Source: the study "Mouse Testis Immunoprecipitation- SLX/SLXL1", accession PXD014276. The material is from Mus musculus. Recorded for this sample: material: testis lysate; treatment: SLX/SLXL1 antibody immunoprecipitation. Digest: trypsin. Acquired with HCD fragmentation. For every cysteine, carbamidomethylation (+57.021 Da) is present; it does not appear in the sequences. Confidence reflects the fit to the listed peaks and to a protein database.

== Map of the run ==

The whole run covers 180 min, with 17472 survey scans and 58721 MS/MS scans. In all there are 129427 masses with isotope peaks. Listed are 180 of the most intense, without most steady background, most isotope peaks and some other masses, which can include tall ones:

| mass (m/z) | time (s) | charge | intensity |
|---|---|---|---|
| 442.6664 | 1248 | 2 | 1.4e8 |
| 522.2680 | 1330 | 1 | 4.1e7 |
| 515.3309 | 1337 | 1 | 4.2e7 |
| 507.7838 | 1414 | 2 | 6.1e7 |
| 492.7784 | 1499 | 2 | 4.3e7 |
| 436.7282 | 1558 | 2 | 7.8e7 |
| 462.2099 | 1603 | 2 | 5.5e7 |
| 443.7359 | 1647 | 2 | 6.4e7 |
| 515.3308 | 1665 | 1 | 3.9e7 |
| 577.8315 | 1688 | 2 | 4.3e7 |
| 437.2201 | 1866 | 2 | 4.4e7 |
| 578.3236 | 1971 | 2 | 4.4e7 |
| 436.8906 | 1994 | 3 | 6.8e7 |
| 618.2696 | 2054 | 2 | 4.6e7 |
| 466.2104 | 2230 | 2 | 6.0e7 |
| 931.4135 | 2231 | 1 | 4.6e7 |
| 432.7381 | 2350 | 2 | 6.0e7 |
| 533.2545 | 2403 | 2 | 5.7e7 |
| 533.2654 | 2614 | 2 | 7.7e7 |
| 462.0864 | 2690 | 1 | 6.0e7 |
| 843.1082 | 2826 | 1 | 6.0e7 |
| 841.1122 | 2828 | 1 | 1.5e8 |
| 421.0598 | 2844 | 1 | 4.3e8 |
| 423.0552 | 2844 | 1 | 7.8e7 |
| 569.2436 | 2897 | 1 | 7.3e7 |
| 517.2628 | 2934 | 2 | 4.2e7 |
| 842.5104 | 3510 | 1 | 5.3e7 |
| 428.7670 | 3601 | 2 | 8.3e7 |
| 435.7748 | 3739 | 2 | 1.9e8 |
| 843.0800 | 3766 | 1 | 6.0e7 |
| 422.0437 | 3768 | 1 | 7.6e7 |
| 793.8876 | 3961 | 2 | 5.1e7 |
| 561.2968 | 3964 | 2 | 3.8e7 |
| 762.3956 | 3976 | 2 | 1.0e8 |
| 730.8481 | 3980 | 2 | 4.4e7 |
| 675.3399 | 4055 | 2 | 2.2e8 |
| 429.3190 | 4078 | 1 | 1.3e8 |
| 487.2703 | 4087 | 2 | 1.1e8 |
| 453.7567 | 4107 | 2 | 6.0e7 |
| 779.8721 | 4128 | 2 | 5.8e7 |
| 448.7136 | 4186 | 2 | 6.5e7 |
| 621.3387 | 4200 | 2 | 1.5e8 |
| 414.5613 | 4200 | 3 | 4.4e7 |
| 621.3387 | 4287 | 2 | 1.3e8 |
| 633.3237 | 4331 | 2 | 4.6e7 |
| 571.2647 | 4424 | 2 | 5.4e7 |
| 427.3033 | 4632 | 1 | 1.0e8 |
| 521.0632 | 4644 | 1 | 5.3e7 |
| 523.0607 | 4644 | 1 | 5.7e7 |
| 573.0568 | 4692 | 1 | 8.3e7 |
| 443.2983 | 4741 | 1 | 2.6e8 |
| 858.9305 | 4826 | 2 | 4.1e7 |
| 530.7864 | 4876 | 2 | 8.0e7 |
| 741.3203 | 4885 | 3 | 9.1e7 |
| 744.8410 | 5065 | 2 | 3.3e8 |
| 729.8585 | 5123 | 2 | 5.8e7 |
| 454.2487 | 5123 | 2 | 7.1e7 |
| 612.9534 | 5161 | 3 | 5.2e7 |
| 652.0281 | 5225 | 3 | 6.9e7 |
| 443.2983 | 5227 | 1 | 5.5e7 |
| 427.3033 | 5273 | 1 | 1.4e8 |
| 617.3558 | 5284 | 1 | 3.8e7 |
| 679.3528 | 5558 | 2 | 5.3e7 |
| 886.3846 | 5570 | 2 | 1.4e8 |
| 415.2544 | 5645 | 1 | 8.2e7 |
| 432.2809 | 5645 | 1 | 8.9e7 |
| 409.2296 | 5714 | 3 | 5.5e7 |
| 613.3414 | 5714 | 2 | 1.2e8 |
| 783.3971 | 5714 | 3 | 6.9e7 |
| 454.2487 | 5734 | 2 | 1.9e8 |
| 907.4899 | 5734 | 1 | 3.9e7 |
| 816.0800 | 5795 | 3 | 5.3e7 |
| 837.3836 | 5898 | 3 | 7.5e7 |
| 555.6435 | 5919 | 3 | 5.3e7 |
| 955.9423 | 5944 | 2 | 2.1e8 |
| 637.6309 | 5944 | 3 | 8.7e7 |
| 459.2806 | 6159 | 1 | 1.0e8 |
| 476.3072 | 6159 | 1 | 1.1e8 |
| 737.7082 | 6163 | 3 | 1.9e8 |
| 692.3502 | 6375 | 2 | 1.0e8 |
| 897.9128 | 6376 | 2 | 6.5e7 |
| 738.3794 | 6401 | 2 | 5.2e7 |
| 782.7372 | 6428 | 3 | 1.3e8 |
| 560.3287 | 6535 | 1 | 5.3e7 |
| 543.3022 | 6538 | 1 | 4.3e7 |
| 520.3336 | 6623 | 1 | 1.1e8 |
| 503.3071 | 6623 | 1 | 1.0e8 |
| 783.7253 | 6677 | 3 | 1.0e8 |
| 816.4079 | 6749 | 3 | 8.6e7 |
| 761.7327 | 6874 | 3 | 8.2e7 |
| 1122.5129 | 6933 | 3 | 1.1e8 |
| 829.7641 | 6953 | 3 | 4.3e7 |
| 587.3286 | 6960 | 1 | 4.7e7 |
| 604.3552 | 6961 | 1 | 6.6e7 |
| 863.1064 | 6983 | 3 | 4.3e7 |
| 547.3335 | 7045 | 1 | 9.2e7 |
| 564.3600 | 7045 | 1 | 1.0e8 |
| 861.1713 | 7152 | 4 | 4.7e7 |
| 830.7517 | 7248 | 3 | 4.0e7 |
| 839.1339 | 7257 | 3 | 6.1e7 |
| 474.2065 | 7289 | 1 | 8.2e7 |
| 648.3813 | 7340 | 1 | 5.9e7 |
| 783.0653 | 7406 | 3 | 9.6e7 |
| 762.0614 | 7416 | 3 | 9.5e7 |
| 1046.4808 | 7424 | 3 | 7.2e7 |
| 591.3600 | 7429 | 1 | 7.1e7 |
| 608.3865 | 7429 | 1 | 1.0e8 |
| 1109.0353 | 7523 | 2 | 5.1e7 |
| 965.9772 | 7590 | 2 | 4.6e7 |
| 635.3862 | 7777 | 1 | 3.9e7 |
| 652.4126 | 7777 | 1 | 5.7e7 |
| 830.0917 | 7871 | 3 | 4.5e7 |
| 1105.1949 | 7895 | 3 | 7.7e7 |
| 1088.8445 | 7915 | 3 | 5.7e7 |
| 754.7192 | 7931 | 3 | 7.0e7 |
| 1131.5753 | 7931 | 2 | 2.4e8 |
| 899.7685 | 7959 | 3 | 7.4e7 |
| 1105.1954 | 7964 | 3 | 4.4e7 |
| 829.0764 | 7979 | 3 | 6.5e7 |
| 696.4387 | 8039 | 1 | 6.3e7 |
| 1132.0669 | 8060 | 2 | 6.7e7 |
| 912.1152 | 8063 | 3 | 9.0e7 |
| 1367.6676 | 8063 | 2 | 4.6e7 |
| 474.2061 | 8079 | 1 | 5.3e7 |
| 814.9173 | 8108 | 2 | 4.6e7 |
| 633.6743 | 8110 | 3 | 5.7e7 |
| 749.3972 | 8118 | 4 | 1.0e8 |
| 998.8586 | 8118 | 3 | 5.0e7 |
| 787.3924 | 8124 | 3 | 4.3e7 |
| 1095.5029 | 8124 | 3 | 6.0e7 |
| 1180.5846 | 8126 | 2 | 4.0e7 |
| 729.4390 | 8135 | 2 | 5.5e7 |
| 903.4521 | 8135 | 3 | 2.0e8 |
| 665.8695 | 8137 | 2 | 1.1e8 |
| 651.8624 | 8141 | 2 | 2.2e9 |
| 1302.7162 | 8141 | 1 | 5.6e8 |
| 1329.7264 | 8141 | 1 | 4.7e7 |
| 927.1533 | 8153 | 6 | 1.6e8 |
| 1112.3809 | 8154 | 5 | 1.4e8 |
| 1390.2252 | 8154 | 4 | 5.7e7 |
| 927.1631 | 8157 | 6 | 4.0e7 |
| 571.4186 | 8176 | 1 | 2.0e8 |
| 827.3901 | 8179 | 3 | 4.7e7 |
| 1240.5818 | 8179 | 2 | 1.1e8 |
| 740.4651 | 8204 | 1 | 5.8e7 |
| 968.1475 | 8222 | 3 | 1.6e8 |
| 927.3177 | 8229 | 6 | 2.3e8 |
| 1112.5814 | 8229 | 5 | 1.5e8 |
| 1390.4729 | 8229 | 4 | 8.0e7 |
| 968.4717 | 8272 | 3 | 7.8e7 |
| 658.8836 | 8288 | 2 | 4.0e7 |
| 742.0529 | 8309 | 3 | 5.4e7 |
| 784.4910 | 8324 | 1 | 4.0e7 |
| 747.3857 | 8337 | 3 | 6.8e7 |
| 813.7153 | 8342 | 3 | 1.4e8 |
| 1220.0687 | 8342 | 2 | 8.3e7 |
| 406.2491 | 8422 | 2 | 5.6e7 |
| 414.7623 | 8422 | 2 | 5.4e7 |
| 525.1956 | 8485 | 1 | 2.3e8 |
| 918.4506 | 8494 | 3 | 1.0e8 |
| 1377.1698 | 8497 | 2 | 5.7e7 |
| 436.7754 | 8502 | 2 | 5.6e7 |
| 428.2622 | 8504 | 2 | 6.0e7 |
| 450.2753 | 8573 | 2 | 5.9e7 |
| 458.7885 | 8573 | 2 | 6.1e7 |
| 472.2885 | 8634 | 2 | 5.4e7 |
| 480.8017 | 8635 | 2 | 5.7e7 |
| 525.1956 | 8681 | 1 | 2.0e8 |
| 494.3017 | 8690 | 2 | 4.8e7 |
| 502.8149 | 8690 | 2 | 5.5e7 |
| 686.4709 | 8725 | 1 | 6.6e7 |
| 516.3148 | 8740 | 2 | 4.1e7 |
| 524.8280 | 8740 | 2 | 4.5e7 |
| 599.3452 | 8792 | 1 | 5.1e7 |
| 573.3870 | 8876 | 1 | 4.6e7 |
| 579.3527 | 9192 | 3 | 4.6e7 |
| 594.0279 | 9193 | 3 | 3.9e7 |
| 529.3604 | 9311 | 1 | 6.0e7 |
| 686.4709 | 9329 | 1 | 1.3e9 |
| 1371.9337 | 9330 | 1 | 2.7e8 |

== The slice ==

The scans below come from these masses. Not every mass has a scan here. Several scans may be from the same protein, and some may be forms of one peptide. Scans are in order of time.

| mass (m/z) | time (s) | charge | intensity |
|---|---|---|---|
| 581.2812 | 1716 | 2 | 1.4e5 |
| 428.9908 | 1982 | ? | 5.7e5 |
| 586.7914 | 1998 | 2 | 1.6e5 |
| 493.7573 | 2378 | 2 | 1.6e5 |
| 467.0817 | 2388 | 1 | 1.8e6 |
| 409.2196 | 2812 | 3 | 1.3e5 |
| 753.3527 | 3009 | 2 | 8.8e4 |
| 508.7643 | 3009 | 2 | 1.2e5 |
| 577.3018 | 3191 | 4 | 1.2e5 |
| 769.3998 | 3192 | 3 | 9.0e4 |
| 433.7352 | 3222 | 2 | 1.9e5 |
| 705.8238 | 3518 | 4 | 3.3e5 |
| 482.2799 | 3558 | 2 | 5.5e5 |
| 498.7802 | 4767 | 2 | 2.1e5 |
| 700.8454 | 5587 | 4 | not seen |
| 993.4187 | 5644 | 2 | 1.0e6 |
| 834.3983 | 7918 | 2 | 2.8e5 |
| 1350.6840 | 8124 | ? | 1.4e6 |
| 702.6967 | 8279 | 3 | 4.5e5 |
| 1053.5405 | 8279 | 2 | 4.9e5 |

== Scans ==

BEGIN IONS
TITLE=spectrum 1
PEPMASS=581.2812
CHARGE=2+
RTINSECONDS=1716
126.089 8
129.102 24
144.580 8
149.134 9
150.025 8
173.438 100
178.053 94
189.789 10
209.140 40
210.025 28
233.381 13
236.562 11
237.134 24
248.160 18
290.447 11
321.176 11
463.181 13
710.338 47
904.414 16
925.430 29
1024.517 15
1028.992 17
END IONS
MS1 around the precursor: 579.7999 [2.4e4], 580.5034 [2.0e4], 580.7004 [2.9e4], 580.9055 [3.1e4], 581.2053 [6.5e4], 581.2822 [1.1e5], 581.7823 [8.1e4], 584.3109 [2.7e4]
What it could be: {"HVSQPSYDTK": "90%"}
Protein: Ciliary microtubule inner protein 6 (Cimip6, Q5SPV6)
Marked peaks: y2 +TK = 248.160; y6 = 710.338; y8 +SQ = 925.430; b2 +HV = 237.134; y1-H2O = 129.102; a2 = 209.140; internal PSYD = 463.181

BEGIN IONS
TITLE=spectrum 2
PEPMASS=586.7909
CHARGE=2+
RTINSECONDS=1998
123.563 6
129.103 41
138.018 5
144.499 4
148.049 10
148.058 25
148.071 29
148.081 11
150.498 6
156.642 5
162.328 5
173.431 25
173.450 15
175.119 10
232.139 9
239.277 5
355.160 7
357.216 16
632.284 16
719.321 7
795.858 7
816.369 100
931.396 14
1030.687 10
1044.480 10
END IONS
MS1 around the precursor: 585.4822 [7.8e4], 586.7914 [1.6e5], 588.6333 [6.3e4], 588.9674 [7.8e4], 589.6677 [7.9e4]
What it could be: {"KLDPSPEACR": "99%"}
Protein: Protein phosphatase Slingshot homolog 2 (Ssh2, Q5SW75)
Marked peaks: y1 +R = 175.119; y5 = 632.284; y6 +S = 719.321; y7 +P = 816.369; y8 +D = 931.396; y9 +L = 1044.480; b3 +KLD = 357.216

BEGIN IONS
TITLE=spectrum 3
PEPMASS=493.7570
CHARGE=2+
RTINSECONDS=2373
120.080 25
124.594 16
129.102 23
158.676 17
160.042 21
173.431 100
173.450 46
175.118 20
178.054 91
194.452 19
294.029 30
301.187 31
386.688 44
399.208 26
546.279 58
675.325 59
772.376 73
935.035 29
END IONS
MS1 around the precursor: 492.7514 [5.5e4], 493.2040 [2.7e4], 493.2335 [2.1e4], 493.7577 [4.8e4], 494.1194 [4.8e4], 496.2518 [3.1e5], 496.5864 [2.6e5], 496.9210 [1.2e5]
What it could be: {"LTPEFSHR": "99%"}
Protein: Glutathione S-transferase LANCL1 (Lancl1, O89112)
Marked peaks: y1 +R = 175.118; y3 +SH = 399.208; y4 +F = 546.279; y6 +PE = 772.376; y6 2+ = 386.688; b6 = 675.325; Imm-F = 120.080

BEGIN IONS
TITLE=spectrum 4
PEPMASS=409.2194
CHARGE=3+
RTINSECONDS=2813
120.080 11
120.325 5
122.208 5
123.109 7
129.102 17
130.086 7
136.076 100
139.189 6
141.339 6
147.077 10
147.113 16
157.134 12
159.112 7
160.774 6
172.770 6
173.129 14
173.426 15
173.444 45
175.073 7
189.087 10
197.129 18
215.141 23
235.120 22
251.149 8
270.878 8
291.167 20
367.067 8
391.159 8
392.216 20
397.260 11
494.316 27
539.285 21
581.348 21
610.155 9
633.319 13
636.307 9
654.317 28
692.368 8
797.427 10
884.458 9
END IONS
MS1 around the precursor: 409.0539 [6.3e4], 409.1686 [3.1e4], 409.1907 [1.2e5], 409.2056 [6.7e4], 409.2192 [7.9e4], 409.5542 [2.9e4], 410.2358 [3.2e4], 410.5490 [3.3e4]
What it could be: {"ELVSSESPHLK": "99%"}
Protein: Protein phosphatase Slingshot homolog 2 (Ssh2, Q5SW75)
Marked peaks: y1 +K = 147.113; y3 +HL = 397.260; y4 +P = 494.316; y5 +S = 581.348; y7 +SE = 797.427; y8 +S = 884.458; y1-H2O = 129.102; y1-NH3 = 130.086; a2 = 215.141

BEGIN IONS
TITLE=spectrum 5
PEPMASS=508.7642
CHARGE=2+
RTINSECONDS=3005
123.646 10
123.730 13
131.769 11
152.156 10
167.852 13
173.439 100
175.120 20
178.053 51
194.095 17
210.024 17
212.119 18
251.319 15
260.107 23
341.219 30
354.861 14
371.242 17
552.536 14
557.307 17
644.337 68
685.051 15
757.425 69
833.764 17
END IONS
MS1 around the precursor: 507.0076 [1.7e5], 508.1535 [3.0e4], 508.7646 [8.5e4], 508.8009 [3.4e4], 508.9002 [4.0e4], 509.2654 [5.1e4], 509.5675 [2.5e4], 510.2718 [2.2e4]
What it could be: {"VCISGEPVR": "99%"}
Protein: Alpha-1,3-mannosyl-glycoprotein 4-beta-N-acetylglucosaminyltransferase-like protein MGAT4D (Mgat4d, Q9D4R2)
Marked peaks: y1 +R = 175.120; y3 +PV = 371.242; y5 +GE = 557.307; y6 +S = 644.337; y7 +I = 757.425; b2 +VC = 260.107

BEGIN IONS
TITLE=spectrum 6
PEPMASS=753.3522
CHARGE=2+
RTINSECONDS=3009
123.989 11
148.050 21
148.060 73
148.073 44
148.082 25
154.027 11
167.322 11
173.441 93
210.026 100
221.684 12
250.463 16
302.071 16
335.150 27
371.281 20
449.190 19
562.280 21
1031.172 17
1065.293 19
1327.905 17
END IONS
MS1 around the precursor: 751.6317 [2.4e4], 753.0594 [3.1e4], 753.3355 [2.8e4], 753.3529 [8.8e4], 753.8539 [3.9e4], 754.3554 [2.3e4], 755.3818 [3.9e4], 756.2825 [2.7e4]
What it could be: {"MNQTNNQLINCR": "90%"}
Protein: Alpha-1,3-mannosyl-glycoprotein 4-beta-N-acetylglucosaminyltransferase-like protein MGAT4D (Mgat4d, Q9D4R2)
Marked peaks: y2 +CR = 335.150; y3 +N = 449.190; y4 +I = 562.280

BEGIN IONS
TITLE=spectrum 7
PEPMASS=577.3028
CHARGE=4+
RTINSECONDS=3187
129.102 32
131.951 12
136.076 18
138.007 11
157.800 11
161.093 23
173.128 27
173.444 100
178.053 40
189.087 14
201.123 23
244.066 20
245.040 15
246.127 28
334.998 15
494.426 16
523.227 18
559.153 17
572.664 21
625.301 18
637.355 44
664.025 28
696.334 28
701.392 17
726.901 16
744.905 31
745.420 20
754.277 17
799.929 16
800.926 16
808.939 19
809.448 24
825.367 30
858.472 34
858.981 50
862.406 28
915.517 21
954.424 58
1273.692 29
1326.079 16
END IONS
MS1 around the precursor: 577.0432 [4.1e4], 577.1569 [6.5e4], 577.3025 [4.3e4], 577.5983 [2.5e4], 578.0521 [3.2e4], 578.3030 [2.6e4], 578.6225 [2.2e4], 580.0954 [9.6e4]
What it could be: {"TSECIVQSKPVERPSVQYAK": "90%"}
Protein: Protein phosphatase Slingshot homolog 2 (Ssh2, Q5SW75)
Marked peaks: y11 = 1273.692; y11 2+ = 637.355; y12 2+ +K = 701.392; y13 2+ +S = 744.905; y14 2+ +Q = 808.939; y15 2+ +V = 858.472; y15 3+ = 572.664; b2 +TS = 189.087; y1-H2O = 129.102; y2-NH3 = 201.123; y14-H2O 2+ = 799.929; a2 = 161.093; Imm-Y = 136.076; y14 2+ isotope = 809.448; y15 2+ isotope = 858.981

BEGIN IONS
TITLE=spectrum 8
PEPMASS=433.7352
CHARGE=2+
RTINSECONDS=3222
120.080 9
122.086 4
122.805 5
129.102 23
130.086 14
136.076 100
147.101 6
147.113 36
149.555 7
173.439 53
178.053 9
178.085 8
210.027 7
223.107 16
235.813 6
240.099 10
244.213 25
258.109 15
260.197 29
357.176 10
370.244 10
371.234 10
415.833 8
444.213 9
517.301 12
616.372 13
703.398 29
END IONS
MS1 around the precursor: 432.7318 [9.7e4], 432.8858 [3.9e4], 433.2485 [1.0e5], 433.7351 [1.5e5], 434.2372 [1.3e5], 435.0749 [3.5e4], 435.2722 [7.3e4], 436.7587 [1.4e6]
What it could be: {"YSVEQLK": "98%"}
Protein: Protein phosphatase Slingshot homolog 2 (Ssh2, Q5SW75)
Marked peaks: y1 +K = 147.113; y2 +L = 260.197; y4 +EQ = 517.301; y5 +V = 616.372; y6 +S = 703.398; y1-H2O = 129.102; y1-NH3 = 130.086; y3-H2O = 370.244; a2 = 223.107; internal EQ-H2O = 240.099; internal EQ = 258.109; internal VEQ = 357.176; Imm-Y = 136.076

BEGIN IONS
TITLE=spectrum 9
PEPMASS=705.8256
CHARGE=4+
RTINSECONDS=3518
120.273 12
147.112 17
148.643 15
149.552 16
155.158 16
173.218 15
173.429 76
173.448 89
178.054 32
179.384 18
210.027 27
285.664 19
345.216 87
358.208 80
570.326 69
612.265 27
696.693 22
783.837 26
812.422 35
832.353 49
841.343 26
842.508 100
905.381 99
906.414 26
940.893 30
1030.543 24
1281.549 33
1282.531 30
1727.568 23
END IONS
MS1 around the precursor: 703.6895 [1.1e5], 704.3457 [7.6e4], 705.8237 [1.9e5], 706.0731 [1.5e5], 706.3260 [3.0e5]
What it could be: {"TDSGMHALMAHEPSESAGAQQNPQPTK": "90%"}
Protein: Protein phosphatase Slingshot homolog 2 (Ssh2, Q5SW75)
Marked peaks: y1 +K = 147.112; y3 +PT = 345.216; y5 +PQ = 570.326; y5 2+ = 285.664; y7 +QN = 812.422; b12 = 1281.549; b16 2+ = 841.343; b18 2+ +AG = 905.381; b19 2+ +A = 940.893; b16-H2O 2+ = 832.353

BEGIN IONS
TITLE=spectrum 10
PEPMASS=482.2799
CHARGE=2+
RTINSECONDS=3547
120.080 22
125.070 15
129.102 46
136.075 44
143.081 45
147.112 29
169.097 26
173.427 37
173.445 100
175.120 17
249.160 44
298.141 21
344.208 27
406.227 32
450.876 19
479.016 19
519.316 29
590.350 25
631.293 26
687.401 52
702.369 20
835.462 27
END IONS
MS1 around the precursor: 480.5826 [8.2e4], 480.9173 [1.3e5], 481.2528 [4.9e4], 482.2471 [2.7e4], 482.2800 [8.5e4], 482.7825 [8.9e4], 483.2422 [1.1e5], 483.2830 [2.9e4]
What it could be: {"LYPAIATSK": "99%"}
Protein: Alpha-1,3-mannosyl-glycoprotein 4-beta-N-acetylglucosaminyltransferase-like protein MGAT4D (Mgat4d, Q9D4R2)
Marked peaks: y1 +K = 147.112; y4 +ATS = 406.227; y5 +I = 519.316; y6 +A = 590.350; y7 +P = 687.401; y7 2+ = 344.208; y1-H2O = 129.102; a2 = 249.160; Imm-Y = 136.075

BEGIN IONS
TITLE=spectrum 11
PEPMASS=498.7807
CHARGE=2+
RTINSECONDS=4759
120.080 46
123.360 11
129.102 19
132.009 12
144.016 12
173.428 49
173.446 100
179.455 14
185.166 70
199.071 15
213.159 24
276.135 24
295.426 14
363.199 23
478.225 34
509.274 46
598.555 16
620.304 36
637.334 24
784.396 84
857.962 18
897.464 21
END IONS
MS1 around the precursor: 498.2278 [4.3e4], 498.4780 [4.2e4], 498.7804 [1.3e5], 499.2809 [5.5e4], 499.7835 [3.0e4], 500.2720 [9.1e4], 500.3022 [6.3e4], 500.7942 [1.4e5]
What it could be: {"VIFQAGFSK": "90%"}
Protein: Protein phosphatase Slingshot homolog 2 (Ssh2, Q5SW75)
Marked peaks: y5 = 509.274; y6 +Q = 637.334; y7 +F = 784.396; b2 +VI = 213.159; y1-H2O = 129.102; y3-H2O = 363.199; y6-NH3 = 620.304; a2 = 185.166; internal FQ = 276.135; Imm-F = 120.080

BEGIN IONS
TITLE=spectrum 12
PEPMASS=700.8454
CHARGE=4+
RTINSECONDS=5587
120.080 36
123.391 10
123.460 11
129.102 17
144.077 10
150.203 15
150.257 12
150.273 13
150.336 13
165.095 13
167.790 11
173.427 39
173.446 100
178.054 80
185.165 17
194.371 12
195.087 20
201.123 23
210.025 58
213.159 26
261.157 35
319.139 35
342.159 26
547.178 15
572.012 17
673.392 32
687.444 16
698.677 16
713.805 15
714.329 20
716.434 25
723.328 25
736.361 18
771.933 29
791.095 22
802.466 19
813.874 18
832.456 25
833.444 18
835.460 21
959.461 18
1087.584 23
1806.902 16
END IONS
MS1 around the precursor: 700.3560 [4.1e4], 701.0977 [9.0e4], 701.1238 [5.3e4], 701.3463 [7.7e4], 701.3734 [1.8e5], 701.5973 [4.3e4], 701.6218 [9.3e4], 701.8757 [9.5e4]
What it could be: {"GHFLSSGSGMAHTSSPLTNEDLSLINK": "60%"}
Protein: Protein phosphatase Slingshot homolog 2 (Ssh2, Q5SW75), if the peptide is right
Marked peaks: y2 +NK = 261.157; y6 = 687.444; y7 +D = 802.466; b2 +GH = 195.087; b3 +F = 342.159; y1-H2O = 129.102; b15-H2O 2+ = 713.805; Imm-F = 120.080

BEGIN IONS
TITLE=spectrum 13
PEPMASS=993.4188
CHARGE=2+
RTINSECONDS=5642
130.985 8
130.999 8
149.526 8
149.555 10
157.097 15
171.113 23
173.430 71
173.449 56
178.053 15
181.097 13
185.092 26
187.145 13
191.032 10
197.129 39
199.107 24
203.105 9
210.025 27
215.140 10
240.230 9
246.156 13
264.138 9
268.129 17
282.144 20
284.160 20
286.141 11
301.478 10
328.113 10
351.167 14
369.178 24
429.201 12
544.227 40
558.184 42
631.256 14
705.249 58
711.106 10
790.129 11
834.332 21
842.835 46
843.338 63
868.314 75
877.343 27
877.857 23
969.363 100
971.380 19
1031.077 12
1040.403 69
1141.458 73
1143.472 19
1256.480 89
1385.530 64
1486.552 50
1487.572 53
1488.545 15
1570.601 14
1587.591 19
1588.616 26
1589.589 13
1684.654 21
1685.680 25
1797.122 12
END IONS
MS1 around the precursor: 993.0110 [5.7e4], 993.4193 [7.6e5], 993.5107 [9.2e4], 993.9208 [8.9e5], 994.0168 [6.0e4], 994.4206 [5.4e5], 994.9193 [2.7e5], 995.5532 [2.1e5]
What it could be: no peptide assigned

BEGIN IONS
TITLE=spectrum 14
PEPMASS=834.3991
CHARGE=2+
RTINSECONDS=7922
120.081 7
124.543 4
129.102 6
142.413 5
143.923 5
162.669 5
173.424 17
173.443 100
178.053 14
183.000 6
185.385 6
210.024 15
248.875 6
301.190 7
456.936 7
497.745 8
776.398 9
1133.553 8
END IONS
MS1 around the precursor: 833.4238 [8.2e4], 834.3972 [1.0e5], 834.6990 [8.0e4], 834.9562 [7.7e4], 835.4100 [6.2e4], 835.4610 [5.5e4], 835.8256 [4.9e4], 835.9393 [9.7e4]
What it could be: {"KCQDGSGMVFKEPGK": "60%"}
Protein: SUMO/sentrin specific peptidase 2-like 2A (Semp2l2a, G3X9P9), if the peptide is right
Marked peaks: y3 +PGK = 301.190; y1-H2O = 129.102; Imm-F = 120.081

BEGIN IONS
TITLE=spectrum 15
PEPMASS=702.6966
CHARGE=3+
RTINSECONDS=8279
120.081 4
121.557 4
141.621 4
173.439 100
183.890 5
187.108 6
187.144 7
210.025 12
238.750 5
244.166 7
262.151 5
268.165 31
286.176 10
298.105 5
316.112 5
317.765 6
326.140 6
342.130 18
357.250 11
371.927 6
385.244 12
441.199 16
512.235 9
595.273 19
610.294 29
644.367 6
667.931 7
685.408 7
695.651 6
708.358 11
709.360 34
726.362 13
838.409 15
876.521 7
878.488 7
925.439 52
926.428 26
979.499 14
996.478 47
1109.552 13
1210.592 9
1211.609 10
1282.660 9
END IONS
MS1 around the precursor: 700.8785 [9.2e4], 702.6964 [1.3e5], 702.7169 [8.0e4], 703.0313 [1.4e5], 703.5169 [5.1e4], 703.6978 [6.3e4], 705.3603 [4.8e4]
What it could be: {"VSVVPDEVATIASEVNSFSR": "99%"}
Protein: FAD synthase (Flad1, Q8R123)
Marked peaks: y2 +SR = 262.151; y5 +NSF = 610.294; y6 +V = 709.360; y7 +E = 838.409; y8 +S = 925.439; y9 +A = 996.478; y10 +I = 1109.552; y11 +T = 1210.592; b2 +VS = 187.108; b3 +V = 286.176; b4 +V = 385.244; b7 +PDE = 726.362; b3-H2O = 268.165; b7-H2O = 708.358; b10-H2O = 979.499; a4 = 357.250; internal PDE = 342.130; internal VPDE = 441.199; internal PDEVA = 512.235; Imm-F = 120.081

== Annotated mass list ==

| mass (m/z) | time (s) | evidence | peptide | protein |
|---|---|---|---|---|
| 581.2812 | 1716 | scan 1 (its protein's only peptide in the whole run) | HVSQPSYDTK | Cimip6 (rests on one peptide) |
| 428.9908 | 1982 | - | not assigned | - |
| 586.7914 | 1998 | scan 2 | KLDPSPEACR | Ssh2 |
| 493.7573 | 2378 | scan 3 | LTPEFSHR | Lancl1 |
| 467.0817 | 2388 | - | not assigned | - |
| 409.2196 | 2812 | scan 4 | ELVSSESPHLK | Ssh2 |
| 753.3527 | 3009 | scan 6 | MNQTNNQLINCR | Mgat4d |
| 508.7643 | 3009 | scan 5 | VCISGEPVR | Mgat4d |
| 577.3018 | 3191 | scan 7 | TSECIVQSKPVERPSVQYAK | Ssh2 |
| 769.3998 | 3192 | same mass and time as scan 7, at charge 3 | TSECIVQSKPVERPSVQYAK | Ssh2 |
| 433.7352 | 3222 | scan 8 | YSVEQLK | Ssh2 |
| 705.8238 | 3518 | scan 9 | TDSGMHALMAHEPSESAGAQQNPQPTK | Ssh2 |
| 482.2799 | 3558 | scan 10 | LYPAIATSK | Mgat4d |
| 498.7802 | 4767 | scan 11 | VIFQAGFSK | Ssh2 |
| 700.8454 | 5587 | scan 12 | GHFLSSGSGMAHTSSPLTNEDLSLINK (uncertain) | Ssh2, if the peptide is right |
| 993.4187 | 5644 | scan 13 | not assigned | - |
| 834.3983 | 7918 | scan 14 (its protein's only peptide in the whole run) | KCQDGSGMVFKEPGK (uncertain) | Semp2l2a, if the peptide is right (rests on one peptide) |
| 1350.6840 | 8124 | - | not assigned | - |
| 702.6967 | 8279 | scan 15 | VSVVPDEVATIASEVNSFSR | Flad1 |
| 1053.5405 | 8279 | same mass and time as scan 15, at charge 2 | VSVVPDEVATIASEVNSFSR | Flad1 |

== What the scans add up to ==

- Scans 2, 4, 7, 8, 9 and 11: 6 peptides of Protein phosphatase Slingshot homolog 2 (Ssh2, Q5SW75). These scans cover residues 1202-1211, 1242-1250, 1277-1287 and 1295-1348 of its 1423 residues. Scan 12 may belong here too.
- Scans 5, 6 and 10: 3 peptides of Alpha-1,3-mannosyl-glycoprotein 4-beta-N-acetylglucosaminyltransferase-like protein MGAT4D (Mgat4d, Q9D4R2). These scans cover residues 28-39, 118-126 and 326-334 of its 373 residues.